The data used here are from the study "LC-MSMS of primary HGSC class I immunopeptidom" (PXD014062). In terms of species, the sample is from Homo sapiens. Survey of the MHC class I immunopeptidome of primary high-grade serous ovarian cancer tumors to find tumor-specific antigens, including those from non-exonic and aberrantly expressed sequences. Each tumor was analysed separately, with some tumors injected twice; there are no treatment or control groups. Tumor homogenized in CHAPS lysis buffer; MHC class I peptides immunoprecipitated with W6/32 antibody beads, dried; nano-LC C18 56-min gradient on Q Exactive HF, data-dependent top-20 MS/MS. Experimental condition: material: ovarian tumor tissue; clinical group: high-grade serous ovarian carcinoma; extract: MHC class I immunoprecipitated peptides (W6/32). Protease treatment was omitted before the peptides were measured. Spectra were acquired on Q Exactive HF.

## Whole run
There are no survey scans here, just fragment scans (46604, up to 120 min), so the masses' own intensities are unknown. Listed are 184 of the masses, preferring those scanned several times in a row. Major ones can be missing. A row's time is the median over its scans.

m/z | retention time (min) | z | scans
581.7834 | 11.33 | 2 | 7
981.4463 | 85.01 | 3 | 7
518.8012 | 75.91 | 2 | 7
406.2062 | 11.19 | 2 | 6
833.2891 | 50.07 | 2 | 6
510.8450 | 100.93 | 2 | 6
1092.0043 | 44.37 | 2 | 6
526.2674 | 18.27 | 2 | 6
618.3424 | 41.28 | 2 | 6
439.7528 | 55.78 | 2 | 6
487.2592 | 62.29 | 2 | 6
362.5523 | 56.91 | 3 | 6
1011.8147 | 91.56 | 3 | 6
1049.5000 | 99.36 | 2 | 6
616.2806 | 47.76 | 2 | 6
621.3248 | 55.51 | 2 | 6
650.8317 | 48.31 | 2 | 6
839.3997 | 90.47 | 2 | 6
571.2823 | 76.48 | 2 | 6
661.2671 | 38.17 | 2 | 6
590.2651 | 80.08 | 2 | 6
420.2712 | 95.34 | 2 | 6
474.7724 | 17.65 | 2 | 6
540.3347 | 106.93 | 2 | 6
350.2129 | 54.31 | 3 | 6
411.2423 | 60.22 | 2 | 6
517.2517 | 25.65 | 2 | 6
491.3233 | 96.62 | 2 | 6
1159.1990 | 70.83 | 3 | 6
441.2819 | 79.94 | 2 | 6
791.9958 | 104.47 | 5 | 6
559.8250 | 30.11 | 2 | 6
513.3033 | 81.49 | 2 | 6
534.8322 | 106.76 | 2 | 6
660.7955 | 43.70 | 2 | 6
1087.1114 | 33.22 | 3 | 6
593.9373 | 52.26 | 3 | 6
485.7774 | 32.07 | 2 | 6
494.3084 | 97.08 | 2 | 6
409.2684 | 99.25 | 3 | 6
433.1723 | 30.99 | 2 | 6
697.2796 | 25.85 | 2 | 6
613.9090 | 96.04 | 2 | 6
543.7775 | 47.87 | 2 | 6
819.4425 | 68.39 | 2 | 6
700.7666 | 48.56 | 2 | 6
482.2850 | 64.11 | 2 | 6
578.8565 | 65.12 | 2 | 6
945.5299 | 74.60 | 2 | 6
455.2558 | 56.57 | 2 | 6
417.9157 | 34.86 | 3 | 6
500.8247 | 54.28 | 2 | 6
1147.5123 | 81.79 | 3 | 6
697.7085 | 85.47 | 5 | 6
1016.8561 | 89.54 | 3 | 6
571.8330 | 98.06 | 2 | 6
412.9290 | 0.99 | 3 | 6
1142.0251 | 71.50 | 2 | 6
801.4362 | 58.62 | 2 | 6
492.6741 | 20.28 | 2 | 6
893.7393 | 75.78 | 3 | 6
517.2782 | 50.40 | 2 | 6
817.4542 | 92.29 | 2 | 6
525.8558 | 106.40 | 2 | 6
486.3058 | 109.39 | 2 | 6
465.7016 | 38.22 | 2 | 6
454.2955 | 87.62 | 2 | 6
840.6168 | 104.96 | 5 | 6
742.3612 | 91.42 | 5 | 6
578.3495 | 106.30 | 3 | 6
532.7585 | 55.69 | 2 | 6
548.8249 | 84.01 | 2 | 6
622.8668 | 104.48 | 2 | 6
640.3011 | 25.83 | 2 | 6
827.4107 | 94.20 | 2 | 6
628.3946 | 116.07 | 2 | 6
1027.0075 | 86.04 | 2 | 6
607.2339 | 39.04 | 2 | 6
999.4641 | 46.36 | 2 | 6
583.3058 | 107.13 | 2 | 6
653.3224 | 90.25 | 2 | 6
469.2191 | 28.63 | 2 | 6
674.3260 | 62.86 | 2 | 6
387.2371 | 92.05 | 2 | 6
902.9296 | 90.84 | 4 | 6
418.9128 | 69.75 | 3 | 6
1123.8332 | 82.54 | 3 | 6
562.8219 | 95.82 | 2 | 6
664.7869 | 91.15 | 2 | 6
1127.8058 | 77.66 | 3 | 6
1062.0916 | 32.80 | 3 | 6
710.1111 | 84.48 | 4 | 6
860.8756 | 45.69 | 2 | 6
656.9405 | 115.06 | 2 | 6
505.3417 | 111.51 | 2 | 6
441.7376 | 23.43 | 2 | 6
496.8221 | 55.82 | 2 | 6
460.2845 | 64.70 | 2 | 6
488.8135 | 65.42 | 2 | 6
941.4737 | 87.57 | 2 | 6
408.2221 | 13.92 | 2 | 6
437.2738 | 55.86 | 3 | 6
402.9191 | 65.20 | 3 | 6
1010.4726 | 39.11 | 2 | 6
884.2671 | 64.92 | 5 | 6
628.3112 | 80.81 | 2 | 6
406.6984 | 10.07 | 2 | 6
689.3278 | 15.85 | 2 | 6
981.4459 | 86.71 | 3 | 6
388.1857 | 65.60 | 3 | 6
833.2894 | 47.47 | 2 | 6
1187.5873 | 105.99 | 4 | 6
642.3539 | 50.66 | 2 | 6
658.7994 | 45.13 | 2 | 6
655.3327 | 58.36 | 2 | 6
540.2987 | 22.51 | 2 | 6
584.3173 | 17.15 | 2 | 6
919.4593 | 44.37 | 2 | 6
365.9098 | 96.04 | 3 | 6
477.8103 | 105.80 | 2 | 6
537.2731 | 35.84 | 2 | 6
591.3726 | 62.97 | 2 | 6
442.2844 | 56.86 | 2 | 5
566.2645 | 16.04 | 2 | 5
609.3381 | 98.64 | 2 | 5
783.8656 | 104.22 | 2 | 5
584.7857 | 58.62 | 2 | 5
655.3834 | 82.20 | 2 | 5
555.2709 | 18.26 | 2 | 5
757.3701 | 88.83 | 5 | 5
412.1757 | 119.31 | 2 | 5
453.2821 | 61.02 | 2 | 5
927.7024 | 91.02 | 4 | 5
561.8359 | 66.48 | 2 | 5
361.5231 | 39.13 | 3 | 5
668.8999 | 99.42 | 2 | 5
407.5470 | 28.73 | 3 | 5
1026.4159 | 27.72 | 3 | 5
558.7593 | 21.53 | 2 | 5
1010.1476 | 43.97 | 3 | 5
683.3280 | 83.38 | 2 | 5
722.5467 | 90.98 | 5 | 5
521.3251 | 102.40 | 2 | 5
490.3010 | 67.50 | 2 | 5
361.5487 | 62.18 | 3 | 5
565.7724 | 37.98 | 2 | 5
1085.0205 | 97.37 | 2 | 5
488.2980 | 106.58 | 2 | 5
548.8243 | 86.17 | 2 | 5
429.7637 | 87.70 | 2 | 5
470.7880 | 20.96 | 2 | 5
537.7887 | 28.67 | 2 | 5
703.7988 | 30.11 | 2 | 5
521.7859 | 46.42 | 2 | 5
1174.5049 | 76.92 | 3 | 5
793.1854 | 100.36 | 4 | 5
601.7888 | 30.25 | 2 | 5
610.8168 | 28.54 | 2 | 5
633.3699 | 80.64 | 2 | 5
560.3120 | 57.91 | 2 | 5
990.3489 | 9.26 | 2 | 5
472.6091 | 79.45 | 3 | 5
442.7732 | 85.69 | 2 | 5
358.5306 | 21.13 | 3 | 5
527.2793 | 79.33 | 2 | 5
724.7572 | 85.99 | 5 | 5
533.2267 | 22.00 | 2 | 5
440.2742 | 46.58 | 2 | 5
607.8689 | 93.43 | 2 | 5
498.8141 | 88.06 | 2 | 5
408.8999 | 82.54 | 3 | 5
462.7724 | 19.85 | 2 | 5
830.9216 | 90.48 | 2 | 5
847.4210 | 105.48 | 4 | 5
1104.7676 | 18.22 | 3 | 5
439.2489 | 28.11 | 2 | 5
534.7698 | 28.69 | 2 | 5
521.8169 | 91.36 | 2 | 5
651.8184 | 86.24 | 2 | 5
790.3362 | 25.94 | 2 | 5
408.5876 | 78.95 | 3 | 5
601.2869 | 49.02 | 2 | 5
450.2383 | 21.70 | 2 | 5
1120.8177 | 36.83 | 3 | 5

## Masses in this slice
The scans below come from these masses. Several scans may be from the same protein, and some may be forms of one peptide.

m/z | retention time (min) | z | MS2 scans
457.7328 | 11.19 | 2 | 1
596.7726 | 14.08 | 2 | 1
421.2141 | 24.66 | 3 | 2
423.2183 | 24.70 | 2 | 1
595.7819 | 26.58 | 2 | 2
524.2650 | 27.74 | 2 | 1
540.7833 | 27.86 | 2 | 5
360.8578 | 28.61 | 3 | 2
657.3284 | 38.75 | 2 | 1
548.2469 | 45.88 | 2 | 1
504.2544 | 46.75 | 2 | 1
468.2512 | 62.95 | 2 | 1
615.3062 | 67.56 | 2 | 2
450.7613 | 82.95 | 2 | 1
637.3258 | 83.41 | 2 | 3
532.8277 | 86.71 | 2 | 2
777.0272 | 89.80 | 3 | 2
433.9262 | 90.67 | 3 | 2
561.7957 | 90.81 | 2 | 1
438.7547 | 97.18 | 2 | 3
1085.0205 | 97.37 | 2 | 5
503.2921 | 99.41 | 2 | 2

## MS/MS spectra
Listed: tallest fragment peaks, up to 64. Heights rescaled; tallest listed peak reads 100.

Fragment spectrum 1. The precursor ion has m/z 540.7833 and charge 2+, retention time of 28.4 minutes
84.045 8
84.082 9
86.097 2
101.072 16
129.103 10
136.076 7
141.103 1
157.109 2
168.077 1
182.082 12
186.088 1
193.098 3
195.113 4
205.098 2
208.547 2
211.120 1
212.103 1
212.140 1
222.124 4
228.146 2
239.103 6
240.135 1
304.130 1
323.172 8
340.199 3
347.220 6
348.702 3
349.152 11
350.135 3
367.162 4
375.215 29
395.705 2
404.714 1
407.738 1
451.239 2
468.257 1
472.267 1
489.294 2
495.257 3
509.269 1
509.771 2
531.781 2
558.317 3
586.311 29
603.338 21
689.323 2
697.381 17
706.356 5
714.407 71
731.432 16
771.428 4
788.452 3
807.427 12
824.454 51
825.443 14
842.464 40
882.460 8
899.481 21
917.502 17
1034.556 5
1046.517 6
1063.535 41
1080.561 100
Matches:
- RAFPNKQGY, 0.99
Protein: Mitotic checkpoint protein BUB3 (BUB3, O43684)
Annotated peaks: Imm-Q-NH3 at 84.045, Imm-K-NH3 at 84.082, Imm-Q at 101.072, Imm-Y at 136.076, y1 at 182.082, int. QG at 186.088, b2-NH3 at 211.120, int. PN at 212.103, b2 at 228.146, y2 at 239.103, int. PNK at 340.199, a3 at 347.220, b6-H2O²⁺ at 348.702, y3-H2O at 349.152, y3-NH3 at 350.135, y3 at 367.162, b3 at 375.215, int. PNKQ at 468.257, b4 at 472.267, y4 at 495.257, parent-H2O²⁺ at 531.781, a5 at 558.317, b5 at 586.311, y6-NH3 at 689.323, b6-NH3 at 697.381, y6 at 706.356, b6 at 714.407, b7-H2O at 824.454, b7-NH3 at 825.443, b7 at 842.464, b8-NH3 at 882.460, b8 at 899.481, parent at 1080.561

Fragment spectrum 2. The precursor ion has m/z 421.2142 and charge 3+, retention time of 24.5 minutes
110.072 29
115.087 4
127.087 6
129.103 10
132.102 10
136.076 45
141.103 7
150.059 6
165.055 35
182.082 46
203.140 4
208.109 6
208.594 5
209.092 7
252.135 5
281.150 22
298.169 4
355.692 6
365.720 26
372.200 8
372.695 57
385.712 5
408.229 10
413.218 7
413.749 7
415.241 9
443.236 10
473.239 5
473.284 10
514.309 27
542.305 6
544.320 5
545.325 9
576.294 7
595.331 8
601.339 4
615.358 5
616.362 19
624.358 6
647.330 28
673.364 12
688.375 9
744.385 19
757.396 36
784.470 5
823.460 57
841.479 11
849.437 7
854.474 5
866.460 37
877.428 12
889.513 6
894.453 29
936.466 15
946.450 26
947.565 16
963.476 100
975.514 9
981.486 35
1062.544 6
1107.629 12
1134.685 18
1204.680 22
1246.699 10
Matches:
- SQRAVTNHSVY, 0.99
Protein: L-xylulose reductase (DCXR, Q7Z4W1)
Annotated peaks: Imm-H at 110.072, Imm-Y at 136.076, y1 at 182.082, y2 at 281.150, b3 at 372.200, a4 at 415.241, b4 at 443.236, a5 at 514.309, b5 at 542.305, b7 at 757.396, a8 at 866.460, b8-NH3 at 877.428, b8 at 894.453, b9-H2O at 963.476, b9 at 981.486, b10-H2O at 1062.544

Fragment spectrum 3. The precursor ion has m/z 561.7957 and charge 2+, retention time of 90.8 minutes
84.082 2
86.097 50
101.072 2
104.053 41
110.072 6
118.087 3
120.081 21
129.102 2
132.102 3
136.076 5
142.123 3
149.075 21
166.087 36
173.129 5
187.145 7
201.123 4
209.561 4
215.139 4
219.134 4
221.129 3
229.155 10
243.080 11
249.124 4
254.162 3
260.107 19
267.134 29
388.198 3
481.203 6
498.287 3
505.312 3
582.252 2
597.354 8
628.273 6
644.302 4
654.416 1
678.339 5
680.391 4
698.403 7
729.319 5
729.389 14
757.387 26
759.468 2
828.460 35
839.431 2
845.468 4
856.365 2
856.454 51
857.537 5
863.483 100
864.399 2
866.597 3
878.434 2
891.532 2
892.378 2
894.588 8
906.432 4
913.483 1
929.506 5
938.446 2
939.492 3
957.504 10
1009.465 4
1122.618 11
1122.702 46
Matches:
- MQPRMLVTF, 0.99
Protein: 26S proteasome non-ATPase regulatory subunit 2 (PSMD2, Q13200)
Annotated peaks: Imm-L/I at 86.097, Imm-Q at 101.072, Imm-M at 104.053, Imm-F at 120.081, y1 at 166.087, int. VT-CO at 173.129, int. VT at 201.123, b2-NH3 at 243.080, y2-H2O at 249.124, int. PR at 254.162, b2 at 260.107, y2 at 267.134, int. PRML at 498.287, int. PRMLV at 597.354, b5 at 644.302, int. PRMLVT at 698.403, a6 at 729.389, b6 at 757.387, a7 at 828.460, b7-NH3 at 839.431, y7-H2O at 845.468, b7 at 856.454, y7 at 863.483, a8 at 929.506, b8-H2O at 939.492, b8 at 957.504

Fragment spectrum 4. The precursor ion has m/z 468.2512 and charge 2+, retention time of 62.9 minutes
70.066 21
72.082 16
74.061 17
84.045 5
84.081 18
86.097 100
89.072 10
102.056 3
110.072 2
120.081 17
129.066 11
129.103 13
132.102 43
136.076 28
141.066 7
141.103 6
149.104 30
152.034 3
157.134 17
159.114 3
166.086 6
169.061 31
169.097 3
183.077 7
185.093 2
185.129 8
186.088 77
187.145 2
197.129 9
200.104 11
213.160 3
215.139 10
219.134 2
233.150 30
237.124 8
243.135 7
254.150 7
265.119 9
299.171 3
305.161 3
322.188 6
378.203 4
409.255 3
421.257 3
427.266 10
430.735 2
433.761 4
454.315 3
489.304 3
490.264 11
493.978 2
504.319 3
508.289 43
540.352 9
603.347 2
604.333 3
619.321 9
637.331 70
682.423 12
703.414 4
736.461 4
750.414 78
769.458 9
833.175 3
Matches:
- GQIESVRF, 0.99
Protein: RNA-binding protein 34 (RBM34, P42696)
Annotated peaks: Imm-V at 72.082, Imm-E-H2O at 84.045, Imm-L/I at 86.097, Imm-E at 102.056, Imm-F at 120.081, y1 at 166.086, b2-NH3 at 169.061, b2 at 186.088, int. IE-CO at 215.139, int. IE at 243.135, b3 at 299.171, y2-NH3 at 305.161, y2 at 322.188, y3 at 421.257, y7-H2O²⁺ at 430.735, y4 at 508.289, y5-H2O at 619.321, y5 at 637.331, y6 at 750.414

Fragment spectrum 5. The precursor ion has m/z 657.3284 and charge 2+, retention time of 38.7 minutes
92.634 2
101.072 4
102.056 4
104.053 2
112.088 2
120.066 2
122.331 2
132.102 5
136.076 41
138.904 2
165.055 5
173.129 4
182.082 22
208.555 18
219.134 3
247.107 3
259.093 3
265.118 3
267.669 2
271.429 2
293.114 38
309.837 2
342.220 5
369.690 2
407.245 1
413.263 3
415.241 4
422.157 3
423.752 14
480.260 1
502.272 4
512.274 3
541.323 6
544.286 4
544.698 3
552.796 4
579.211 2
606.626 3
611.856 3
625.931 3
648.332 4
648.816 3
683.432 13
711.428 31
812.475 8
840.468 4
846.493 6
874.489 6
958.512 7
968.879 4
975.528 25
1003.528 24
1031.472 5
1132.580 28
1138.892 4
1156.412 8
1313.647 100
Matches:
- RQKQGIYEEY, 0.99
Protein: Tyrosine-protein phosphatase non-receptor type 9 (PTPN9, P43378)
Annotated peaks: Imm-Q at 101.072, Imm-E at 102.056, Imm-R-NH3 at 112.088, Imm-Y at 136.076, y1 at 182.082, int. EE at 259.093, y2-H2O at 293.114, b3 at 413.263, y3-H2O at 422.157, b8²⁺ at 502.272, b4 at 541.323, parent-H2O²⁺ at 648.332, parent-NH3²⁺ at 648.816, a6 at 683.432, b6 at 711.428, a7 at 846.493, b7 at 874.489, b8 at 1003.528, b9 at 1132.580, parent at 1313.647

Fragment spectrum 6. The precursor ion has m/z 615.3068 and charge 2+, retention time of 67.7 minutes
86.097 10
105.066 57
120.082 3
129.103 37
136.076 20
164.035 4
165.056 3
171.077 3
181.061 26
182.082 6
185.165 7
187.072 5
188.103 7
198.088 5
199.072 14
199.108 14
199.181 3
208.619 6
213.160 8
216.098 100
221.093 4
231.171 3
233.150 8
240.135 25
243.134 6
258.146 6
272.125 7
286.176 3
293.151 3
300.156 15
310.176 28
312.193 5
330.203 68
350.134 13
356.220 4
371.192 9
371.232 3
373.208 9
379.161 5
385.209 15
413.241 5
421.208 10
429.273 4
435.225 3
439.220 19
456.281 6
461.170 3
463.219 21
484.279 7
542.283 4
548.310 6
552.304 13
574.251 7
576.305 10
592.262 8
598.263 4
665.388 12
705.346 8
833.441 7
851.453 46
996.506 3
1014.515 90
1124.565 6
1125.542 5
Matches:
- SQYGELIEKY, 0.99
Protein: UMP-CMP kinase (CMPK1, P30085)
Annotated peaks: Imm-L/I at 86.097, Imm-Y at 136.076, y1 at 182.082, int. GE at 187.072, a2 at 188.103, b2-H2O at 198.088, b2-NH3 at 199.072, b2 at 216.098, int. YG at 221.093, int. EK-H2O at 240.135, int. EL at 243.134, int. EK at 258.146, y2-NH3 at 293.151, int. GEL at 300.156, y2 at 310.176, int. YGE at 350.134, int. ELI at 356.220, int. IEK at 371.232, b3 at 379.161, int. GELI at 413.241, y3-H2O at 421.208, y3 at 439.220, int. YGEL at 463.219, y4 at 552.304, y5 at 665.388, y7-H2O at 833.441, y7 at 851.453, y8-H2O at 996.506, y8 at 1014.515, y9-H2O at 1124.565, y9-NH3 at 1125.542

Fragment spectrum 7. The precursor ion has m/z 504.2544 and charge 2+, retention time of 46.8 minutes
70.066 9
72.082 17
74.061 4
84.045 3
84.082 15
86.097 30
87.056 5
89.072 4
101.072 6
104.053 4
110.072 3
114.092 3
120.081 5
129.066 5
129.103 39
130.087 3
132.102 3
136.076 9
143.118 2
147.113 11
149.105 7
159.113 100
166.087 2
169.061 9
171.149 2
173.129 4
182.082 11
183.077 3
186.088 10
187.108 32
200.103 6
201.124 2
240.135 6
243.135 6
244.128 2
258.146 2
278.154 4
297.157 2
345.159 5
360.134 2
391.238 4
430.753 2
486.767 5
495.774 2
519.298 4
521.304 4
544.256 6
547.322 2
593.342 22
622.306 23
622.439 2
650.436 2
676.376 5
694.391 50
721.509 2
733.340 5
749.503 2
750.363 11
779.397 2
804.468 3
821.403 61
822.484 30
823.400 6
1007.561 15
Matches:
- SVAQCQLMK, 0.99
Protein: RAC-alpha serine/threonine-protein kinase (AKT1, P31749)
Annotated peaks: Imm-V at 72.082, Imm-Q-NH3 at 84.045, Imm-K-NH3 at 84.082, Imm-L/I at 86.097, Imm-Q at 101.072, Imm-M at 104.053, y1-H2O at 129.103, y1-NH3 at 130.087, y1 at 147.113, a2 at 159.113, b2 at 187.108, int. AQ at 200.103, b3-H2O at 240.135, b3 at 258.146, y2 at 278.154, int. CQL at 345.159, int. QCQ at 360.134, y3 at 391.238, y4 at 519.298, y5 at 622.306, y6-NH3 at 733.340, y6 at 750.363, y7 at 821.403

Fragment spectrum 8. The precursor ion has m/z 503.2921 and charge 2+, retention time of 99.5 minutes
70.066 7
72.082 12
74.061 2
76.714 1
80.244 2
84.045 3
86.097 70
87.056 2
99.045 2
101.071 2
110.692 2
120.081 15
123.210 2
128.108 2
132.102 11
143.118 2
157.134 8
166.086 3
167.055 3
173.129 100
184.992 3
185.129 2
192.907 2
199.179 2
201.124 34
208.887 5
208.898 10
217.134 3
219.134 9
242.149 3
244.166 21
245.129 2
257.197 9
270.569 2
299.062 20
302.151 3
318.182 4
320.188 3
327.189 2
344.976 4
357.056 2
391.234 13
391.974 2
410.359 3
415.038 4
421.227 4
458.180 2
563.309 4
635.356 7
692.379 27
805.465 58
Matches:
- SILGPFFPK, 0.98
Protein: MFS-type transporter SLC18B1 (SLC18B1, Q6NT16)
Annotated peaks: Imm-P at 70.066, Imm-L/I at 86.097, Imm-F at 120.081, a2 at 173.129, b2 at 201.124, int. PF-CO at 217.134, y2 at 244.166, int. PF at 245.129, int. GPF at 302.151, y5²⁺ at 318.182, y3 at 391.234, y5 at 635.356, y6 at 692.379, y7 at 805.465

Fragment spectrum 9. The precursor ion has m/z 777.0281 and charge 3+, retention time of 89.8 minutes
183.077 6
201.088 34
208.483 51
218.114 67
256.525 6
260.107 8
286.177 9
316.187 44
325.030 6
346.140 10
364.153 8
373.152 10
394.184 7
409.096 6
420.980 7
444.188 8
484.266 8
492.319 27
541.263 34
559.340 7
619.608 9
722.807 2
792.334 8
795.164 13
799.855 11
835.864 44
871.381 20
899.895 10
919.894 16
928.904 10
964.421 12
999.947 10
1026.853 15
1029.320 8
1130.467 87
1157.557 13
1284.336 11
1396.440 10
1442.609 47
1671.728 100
Matches:
- MQSFQHQQDPSQIDWAALAQ, 0.90
Protein: Arginine/serine-rich protein PNISR (PNISR, Q8TF01)
Annotated peaks: y2-NH3 at 201.088, y2 at 218.114, b2 at 260.107, int. DWA at 373.152, int. QHQ at 394.184, int. DWAA at 444.188, int. PSQID at 541.263, b14²⁺ at 835.864, b15-H2O²⁺ at 919.894, b15²⁺ at 928.904, b16²⁺ at 964.421, b17²⁺ at 999.947, b9 at 1130.467, b12 at 1442.609

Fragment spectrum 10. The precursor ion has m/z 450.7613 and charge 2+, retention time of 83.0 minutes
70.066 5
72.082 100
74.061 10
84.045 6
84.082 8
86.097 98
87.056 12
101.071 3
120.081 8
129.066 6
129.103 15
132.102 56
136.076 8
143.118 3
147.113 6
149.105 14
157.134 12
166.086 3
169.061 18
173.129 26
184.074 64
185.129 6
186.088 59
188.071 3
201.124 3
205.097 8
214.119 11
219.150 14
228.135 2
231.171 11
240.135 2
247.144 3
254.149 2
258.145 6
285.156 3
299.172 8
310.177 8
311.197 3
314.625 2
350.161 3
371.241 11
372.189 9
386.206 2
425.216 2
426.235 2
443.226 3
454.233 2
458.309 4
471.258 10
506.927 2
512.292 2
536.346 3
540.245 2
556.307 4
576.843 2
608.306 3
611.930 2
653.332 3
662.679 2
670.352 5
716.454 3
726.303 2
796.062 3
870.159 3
Matches:
- GQISGLNVL, 0.99
Protein: Stress-70 protein, mitochondrial (HSPA9, P38646)
Annotated peaks: Imm-V at 72.082, Imm-Q-NH3 at 84.045, Imm-L/I at 86.097, Imm-N at 87.056, Imm-Q at 101.071, y1 at 132.102, b2-NH3 at 169.061, int. IS-CO at 173.129, b2 at 186.088, int. IS at 201.124, int. NV at 214.119, int. LN at 228.135, y2 at 231.171, int. ISG-H2O at 240.135, int. ISG at 258.145, int. GLN at 285.156, b3 at 299.172, int. SGLN at 372.189, b4 at 386.206, b5-H2O at 425.216, b5 at 443.226, b6 at 556.307, b7-NH3 at 653.332, b7 at 670.352

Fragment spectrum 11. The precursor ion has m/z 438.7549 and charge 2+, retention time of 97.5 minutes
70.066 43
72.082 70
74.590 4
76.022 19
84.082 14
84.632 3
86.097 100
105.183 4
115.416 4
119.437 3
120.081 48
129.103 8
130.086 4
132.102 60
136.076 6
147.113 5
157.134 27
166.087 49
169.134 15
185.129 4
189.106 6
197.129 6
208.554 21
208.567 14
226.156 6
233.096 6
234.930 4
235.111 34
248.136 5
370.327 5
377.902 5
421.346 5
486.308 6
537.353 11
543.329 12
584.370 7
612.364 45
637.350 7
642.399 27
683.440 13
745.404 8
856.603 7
Matches:
- KPFLGVCL, 0.99
Protein: CTP synthase 1 (CTPS1, P17812)
Annotated peaks: Imm-P at 70.066, Imm-V at 72.082, Imm-K-NH3 at 84.082, Imm-L/I at 86.097, Imm-F at 120.081, y1 at 132.102, b2 at 226.156, y2 at 235.111, b4 at 486.308, b5 at 543.329, b6 at 642.399, b7 at 745.404

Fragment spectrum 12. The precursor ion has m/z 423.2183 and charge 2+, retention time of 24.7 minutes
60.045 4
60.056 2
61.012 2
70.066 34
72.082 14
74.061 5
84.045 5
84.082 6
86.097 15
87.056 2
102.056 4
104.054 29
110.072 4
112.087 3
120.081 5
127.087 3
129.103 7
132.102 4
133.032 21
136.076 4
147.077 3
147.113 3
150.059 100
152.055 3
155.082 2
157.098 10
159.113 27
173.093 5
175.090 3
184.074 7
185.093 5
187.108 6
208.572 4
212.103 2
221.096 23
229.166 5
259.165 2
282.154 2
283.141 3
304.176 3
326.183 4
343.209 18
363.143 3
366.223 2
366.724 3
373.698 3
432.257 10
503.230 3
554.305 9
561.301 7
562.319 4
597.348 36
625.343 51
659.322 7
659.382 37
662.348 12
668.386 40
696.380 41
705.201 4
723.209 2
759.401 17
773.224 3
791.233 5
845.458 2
Matches:
- SVRPGGAAM, 0.99
Protein: Rho guanine nucleotide exchange factor 11 (ARHGEF11, O15085)
Annotated peaks: a1 at 60.045, Imm-P at 70.066, Imm-V at 72.082, Imm-M at 104.054, Imm-R-NH3 at 112.087, int. PG-CO at 127.087, y1 at 150.059, int. PG at 155.082, a2 at 159.113, b2 at 187.108, int. PGG at 212.103, y2 at 221.096, int. PGGA at 283.141, b3-NH3 at 326.183, b3 at 343.209, y6 at 503.230, b6 at 554.305, a7 at 597.348, b7 at 625.343, a8 at 668.386, b8 at 696.380

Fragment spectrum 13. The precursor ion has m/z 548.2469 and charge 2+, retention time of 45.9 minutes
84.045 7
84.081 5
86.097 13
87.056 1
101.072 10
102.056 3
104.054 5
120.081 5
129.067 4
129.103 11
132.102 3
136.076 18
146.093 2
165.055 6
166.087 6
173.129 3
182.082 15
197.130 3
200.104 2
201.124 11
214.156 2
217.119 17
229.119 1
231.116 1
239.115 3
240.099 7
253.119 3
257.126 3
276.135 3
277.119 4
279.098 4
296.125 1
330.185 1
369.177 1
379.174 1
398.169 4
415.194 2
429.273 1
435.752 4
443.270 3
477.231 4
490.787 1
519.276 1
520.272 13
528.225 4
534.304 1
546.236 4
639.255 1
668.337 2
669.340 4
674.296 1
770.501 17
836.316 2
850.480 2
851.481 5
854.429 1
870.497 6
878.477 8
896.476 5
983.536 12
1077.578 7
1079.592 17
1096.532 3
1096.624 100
Matches:
- QQSAMQQQF, 0.90
Protein: Mediator of RNA polymerase II transcription subunit 15 (MED15, Q96RN5)
Annotated peaks: Imm-Q-NH3 at 84.045, a1 at 101.072, Imm-M at 104.054, Imm-F at 120.081, y1 at 166.087, b2-H2O at 239.115, b2-NH3 at 240.099, b2 at 257.126, y2-H2O at 276.135, y2-NH3 at 277.119, b4-NH3 at 398.169, b4 at 415.194, b5-H2O at 528.225, b5 at 546.236, b6 at 674.296

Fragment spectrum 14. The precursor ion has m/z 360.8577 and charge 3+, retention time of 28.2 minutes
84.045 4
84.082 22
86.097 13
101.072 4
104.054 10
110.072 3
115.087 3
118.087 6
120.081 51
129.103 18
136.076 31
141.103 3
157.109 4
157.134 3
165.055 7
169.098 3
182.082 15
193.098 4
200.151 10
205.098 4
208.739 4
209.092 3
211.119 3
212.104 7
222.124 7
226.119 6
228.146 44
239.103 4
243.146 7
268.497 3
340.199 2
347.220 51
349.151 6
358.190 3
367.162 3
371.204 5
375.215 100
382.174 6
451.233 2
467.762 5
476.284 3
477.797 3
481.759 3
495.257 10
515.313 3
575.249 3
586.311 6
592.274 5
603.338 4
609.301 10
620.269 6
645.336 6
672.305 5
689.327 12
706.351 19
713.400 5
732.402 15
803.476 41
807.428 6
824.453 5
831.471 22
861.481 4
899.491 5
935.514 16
The same neutral mass as scan 1, in a different charge state and at about the same time. Recurring here: scan 1's b3, b5, b8, y1, y2, y3, y4 and y6.
Matches:
- RAFPNKQGY, 0.99
Protein: Mitotic checkpoint protein BUB3 (BUB3, O43684)
Annotated peaks: Imm-Q-NH3 at 84.045, Imm-K-NH3 at 84.082, Imm-Q at 101.072, Imm-F at 120.081, Imm-Y at 136.076, y1 at 182.082, a2 at 200.151, b2-NH3 at 211.119, int. PN at 212.104, b2 at 228.146, y2 at 239.103, int. NK at 243.146, int. PNK at 340.199, a3 at 347.220, y3-H2O at 349.151, b3-NH3 at 358.190, y3 at 367.162, int. NKQ at 371.204, b3 at 375.215, y4 at 495.257, b5 at 586.311, y5-NH3 at 592.274, y5 at 609.301, y6-NH3 at 689.327, y6 at 706.351, b7-H2O at 824.453, b8 at 899.491

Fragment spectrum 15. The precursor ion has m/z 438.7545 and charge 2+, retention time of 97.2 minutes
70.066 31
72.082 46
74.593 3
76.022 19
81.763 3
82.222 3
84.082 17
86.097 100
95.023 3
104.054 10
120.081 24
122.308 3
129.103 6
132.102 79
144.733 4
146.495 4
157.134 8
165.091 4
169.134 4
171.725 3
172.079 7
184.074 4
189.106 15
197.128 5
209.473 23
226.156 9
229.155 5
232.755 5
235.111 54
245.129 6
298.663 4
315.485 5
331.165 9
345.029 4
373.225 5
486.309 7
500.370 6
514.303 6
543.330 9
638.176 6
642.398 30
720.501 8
Same precursor as scan 11 and at about the same time. Shared peaks include that scan's b2, b4, b5, b6, y1 and y2.
Matches:
- KPFLGVCL, 0.99
Protein: CTP synthase 1 (CTPS1, P17812)
Annotated peaks: Imm-P at 70.066, Imm-V at 72.082, Imm-K-NH3 at 84.082, Imm-L/I at 86.097, Imm-F at 120.081, y1 at 132.102, b2 at 226.156, y2 at 235.111, int. PF at 245.129, b3 at 373.225, b4 at 486.309, int. PFLGV at 514.303, b5 at 543.330, b6 at 642.398

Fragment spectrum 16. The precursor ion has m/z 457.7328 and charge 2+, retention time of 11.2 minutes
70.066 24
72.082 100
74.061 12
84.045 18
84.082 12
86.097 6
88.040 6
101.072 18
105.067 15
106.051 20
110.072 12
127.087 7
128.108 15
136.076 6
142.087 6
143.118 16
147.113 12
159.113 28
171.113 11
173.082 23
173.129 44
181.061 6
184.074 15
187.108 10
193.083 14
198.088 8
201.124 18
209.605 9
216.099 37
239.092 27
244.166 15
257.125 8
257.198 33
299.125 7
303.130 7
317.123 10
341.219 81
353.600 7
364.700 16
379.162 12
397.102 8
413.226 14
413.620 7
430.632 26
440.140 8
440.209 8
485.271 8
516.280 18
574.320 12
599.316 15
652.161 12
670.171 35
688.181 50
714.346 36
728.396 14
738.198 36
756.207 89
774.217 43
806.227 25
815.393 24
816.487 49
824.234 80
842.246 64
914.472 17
Matches:
- VTDNGSPPK, 0.99
Protein: Protocadherin Fat 1 (FAT1, Q14517)
Annotated peaks: Imm-P at 70.066, Imm-V at 72.082, Imm-T at 74.061, Imm-K-NH3 at 84.082, Imm-D at 88.040, y1 at 147.113, a2 at 173.129, b2 at 201.124, y2 at 244.166, y3 at 341.219, y5 at 485.271, y6 at 599.316, y7 at 714.346, y8 at 815.393

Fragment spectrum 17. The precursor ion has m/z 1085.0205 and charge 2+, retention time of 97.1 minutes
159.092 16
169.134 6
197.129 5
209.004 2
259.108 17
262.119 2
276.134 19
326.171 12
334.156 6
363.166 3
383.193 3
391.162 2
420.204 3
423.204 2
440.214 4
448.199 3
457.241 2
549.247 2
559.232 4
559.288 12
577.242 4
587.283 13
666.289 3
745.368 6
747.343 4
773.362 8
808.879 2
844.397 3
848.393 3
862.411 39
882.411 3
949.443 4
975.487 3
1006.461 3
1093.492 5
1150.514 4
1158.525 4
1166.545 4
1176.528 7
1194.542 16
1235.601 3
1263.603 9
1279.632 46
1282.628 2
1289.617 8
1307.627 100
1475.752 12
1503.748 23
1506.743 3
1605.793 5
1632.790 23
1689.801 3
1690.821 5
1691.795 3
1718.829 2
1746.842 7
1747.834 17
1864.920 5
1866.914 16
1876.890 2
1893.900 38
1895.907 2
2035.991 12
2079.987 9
Matches:
- LSDRSGMTTGSTLPVEGGFWA, 0.99
Protein: L-xylulose reductase (DCXR, Q7Z4W1)
Annotated peaks: Imm-W at 159.092, int. PV-CO at 169.134, int. PV at 197.129, int. GGF at 262.119, y2 at 276.134, int. PVE at 326.171, int. FW at 334.156, int. PVEG at 383.193, int. GMTT at 391.162, y3 at 423.204, int. PVEGG at 440.214, int. GGFW at 448.199, b5 at 559.288, int. PVEGGF at 587.283, y6 at 666.289, b7 at 747.343, y8-H2O at 844.397, b8 at 848.393, y8 at 862.411, b9 at 949.443, y9 at 975.487, b10 at 1006.461, b11 at 1093.492, a12 at 1166.545, b12-H2O at 1176.528, b12 at 1194.542, a13 at 1279.632, b13-H2O at 1289.617, b13 at 1307.627, a15 at 1475.752, b15 at 1503.748, b16 at 1632.790, b17 at 1689.801, a18 at 1718.829, b18 at 1746.842, b19-NH3 at 1876.890, b19 at 1893.900, b20 at 2079.987

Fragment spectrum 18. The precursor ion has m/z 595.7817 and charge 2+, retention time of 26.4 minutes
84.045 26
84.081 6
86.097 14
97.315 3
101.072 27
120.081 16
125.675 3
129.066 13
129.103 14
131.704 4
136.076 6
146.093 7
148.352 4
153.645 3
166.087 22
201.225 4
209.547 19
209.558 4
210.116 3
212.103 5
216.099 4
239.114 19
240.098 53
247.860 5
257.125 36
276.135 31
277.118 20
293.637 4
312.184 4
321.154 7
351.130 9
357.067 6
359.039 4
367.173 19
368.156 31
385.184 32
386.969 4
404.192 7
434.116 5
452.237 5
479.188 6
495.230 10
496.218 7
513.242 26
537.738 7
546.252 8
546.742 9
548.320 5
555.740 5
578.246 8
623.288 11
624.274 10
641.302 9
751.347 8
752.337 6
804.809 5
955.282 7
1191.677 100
Matches:
- QQQQQQQQF, 0.99
Protein: Mediator of RNA polymerase II transcription subunit 15 (MED15, Q96RN5) (or a close relative)
Annotated peaks: Imm-Q-NH3 at 84.045, a1 at 101.072, Imm-F at 120.081, y1 at 166.087, b2-H2O at 239.114, b2-NH3 at 240.098, b2 at 257.125, y2-H2O at 276.135, y2-NH3 at 277.118, b3-H2O at 367.173, b3-NH3 at 368.156, b3 at 385.184, y3-H2O at 404.192, b4-H2O at 495.230, b4-NH3 at 496.218, b4 at 513.242, b5-H2O at 623.288, b5-NH3 at 624.274, b5 at 641.302, b6-H2O at 751.347, b6-NH3 at 752.337

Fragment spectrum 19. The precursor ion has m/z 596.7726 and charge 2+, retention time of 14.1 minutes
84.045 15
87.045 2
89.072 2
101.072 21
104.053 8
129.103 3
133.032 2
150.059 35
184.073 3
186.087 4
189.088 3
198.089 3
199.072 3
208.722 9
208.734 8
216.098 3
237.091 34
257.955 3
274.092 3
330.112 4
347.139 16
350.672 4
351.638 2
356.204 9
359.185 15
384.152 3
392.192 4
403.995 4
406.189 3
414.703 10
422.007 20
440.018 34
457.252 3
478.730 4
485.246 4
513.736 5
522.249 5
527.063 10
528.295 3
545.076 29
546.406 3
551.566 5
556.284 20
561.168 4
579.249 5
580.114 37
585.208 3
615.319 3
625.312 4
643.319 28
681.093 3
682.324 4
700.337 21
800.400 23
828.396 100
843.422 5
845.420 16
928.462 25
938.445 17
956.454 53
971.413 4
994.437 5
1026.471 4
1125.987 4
Matches:
- AQREASGQQSM, 0.99
Protein: Arginine/serine-rich protein PNISR (PNISR, Q8TF01)
Annotated peaks: Imm-E-H2O at 84.045, Imm-Q at 101.072, Imm-M at 104.053, y1 at 150.059, int. GQ at 186.087, int. QS-H2O at 198.089, int. QS at 216.098, y2 at 237.091, y3-H2O at 347.139, b7²⁺ at 350.672, b3 at 356.204, b8-NH3²⁺ at 406.189, b8²⁺ at 414.703, a4 at 457.252, b9²⁺ at 478.730, b4 at 485.246, b10-NH3²⁺ at 513.736, b10²⁺ at 522.249, b5 at 556.284, a6 at 615.319, b6-H2O at 625.312, b6 at 643.319, b7-H2O at 682.324, b7 at 700.337, a8 at 800.400, b8 at 828.396, a9 at 928.462, b9-H2O at 938.445, b9 at 956.454, b10-NH3 at 1026.471

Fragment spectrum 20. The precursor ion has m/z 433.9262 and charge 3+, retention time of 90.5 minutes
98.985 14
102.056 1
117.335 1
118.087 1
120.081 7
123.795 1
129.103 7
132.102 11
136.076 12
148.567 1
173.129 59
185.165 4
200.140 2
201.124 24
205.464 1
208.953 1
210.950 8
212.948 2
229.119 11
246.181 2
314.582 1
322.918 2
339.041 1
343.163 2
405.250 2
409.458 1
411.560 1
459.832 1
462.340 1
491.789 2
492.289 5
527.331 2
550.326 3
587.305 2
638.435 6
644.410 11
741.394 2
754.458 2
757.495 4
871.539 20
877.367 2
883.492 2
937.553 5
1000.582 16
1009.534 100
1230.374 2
Matches:
- SLVENIERLKV, 0.99
Protein: Tripartite motif-containing protein 26 (TRIM26, Q12899)
Annotated peaks: Imm-E at 102.056, y1 at 118.087, a2 at 173.129, b2 at 201.124, y2 at 246.181, int. VEN at 343.163, y8-H2O²⁺ at 491.789, int. ERLK at 527.331, y9²⁺ at 550.326, y5 at 644.410, y6 at 757.495, y7 at 871.539, y8 at 1000.582

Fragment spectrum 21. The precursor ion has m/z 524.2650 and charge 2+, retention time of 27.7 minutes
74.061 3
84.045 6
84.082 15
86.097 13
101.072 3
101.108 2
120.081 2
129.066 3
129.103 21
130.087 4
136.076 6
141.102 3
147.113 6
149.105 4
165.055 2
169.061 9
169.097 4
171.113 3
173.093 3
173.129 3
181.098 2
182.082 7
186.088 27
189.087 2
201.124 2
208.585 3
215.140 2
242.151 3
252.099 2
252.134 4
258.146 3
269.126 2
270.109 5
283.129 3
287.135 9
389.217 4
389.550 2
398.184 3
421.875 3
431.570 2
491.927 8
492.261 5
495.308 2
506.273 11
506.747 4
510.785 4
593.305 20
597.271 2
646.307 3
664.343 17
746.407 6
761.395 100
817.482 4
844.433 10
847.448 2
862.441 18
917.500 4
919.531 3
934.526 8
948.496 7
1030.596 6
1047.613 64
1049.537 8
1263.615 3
Matches:
- GQTPASPARY, 0.99
Protein: Disks large homolog 1 (DLG1, Q12959)
Annotated peaks: Imm-T at 74.061, Imm-Q-NH3 at 84.045, Imm-Q at 101.072, Imm-Y at 136.076, int. PA-CO at 141.102, b2-NH3 at 169.061, int. PA at 169.097, y1 at 182.082, b2 at 186.088, b3-H2O at 269.126, b3-NH3 at 270.109, b3 at 287.135, y4 at 506.273, y5 at 593.305, y6 at 664.343, y7 at 761.395, y8-H2O at 844.433, y8 at 862.441

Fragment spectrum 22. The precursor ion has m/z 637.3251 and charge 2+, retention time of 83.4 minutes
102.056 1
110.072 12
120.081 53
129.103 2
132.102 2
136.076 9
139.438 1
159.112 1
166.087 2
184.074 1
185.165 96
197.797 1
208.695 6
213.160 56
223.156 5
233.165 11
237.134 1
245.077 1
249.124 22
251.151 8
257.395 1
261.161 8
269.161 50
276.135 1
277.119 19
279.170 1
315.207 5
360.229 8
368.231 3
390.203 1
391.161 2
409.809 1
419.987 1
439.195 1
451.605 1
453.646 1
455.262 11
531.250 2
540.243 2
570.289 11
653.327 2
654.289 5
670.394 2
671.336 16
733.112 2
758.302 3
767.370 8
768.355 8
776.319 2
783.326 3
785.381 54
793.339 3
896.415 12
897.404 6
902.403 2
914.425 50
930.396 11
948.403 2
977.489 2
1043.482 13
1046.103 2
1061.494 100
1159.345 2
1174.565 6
Matches:
- VLFENTDSVHL, 0.99
Protein: RNA-binding protein 34 (RBM34, P42696)
Annotated peaks: Imm-E at 102.056, Imm-H at 110.072, Imm-F at 120.081, y1 at 132.102, a2 at 185.165, b2 at 213.160, int. LF-CO at 233.165, int. VH at 237.134, int. FE-CO at 249.124, y2-H2O at 251.151, int. LF at 261.161, y2 at 269.161, int. FE at 277.119, b3 at 360.229, y3 at 368.231, int. LFE at 390.203, int. FEN at 391.161, int. DSVH at 439.195, y4 at 455.262, y9²⁺ at 531.250, y5 at 570.289, y6-H2O at 653.327, y6 at 671.336, y7-H2O at 767.370, y7-NH3 at 768.355, y7 at 785.381, y8-H2O at 896.415, y8-NH3 at 897.404, y8 at 914.425, y9-H2O at 1043.482, y9 at 1061.494

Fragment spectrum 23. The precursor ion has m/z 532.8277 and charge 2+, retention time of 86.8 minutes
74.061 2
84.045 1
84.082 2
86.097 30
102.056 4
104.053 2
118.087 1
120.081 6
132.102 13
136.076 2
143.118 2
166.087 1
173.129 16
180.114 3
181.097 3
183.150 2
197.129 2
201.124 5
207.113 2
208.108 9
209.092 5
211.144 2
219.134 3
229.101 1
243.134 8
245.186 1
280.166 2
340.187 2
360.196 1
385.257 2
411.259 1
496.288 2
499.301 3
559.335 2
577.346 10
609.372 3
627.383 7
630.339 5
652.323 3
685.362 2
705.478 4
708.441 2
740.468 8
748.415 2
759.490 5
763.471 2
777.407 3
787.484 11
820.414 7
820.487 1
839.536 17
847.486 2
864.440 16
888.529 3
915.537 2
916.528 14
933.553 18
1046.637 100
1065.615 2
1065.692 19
Matches:
- QPVLRPLEL, 0.99
Protein: Uncharacterized protein C2orf42 (C2orf42, Q9NWW7)
Annotated peaks: Imm-E-H2O at 84.045, Imm-L/I at 86.097, Imm-E at 102.056, y1 at 132.102, b2-H2O at 208.108, b2-NH3 at 209.092, y2-H2O at 243.134, int. PLE at 340.187, int. RPLE at 496.288, b5-NH3 at 577.346, y5-H2O at 609.372, y5 at 627.383, y6 at 740.468, b7-NH3 at 787.484, y7 at 839.536, b8-H2O at 915.537, b8-NH3 at 916.528, b8 at 933.553

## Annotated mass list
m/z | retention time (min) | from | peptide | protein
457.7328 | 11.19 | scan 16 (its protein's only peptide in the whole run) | VTDNGSPPK | FAT1 (rests on one peptide)
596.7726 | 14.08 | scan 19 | AQREASGQQSM | PNISR
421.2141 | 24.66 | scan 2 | SQRAVTNHSVY | DCXR
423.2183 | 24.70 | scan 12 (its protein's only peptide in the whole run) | SVRPGGAAM | ARHGEF11 (rests on one peptide)
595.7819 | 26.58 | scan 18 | QQQQQQQQF | MED15 (or a close relative)
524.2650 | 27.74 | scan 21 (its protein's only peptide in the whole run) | GQTPASPARY | DLG1 (rests on one peptide)
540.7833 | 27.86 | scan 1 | RAFPNKQGY | BUB3
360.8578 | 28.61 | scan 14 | RAFPNKQGY | BUB3
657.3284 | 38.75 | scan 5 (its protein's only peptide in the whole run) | RQKQGIYEEY | PTPN9 (rests on one peptide)
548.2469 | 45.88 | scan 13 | QQSAMQQQF | MED15
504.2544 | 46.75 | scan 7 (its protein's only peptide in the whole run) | SVAQCQLMK | AKT1 (rests on one peptide)
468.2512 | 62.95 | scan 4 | GQIESVRF | RBM34
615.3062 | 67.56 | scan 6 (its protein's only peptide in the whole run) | SQYGELIEKY | CMPK1 (rests on one peptide)
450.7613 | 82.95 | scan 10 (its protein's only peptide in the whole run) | GQISGLNVL | HSPA9 (rests on one peptide)
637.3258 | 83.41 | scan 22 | VLFENTDSVHL | RBM34
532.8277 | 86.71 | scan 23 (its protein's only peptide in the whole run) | QPVLRPLEL | C2orf42 (rests on one peptide)
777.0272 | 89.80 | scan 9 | MQSFQHQQDPSQIDWAALAQ | PNISR
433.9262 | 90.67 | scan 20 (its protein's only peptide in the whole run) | SLVENIERLKV | TRIM26 (rests on one peptide)
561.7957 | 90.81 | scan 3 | MQPRMLVTF | PSMD2
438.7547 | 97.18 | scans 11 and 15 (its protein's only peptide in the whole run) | KPFLGVCL | CTPS1 (rests on one peptide)
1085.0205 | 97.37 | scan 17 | LSDRSGMTTGSTLPVEGGFWA | DCXR
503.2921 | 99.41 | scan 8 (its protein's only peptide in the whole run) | SILGPFFPK | SLC18B1 (rests on one peptide)

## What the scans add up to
- Scans 2 and 17: 2 peptides of L-xylulose reductase (DCXR, Q7Z4W1). These scans cover residues 139-149 and 223-243 of its 244 residues.
- Scans 4 and 22: 2 peptides of RNA-binding protein 34 (RBM34, P42696). These scans cover residues 209-216 and 333-343 of its 430 residues.
- Scans 9 and 19: 2 peptides of Arginine/serine-rich protein PNISR (PNISR, Q8TF01). These scans cover residues 20-39 and 43-53 of its 805 residues.
- Scans 13 and 18: 2 peptides of Mediator of RNA polymerase II transcription subunit 15 (MED15, Q96RN5). These scans cover residues 161-169 and 192-200 of its 788 residues. 1 of the peptides could also come from a close relative.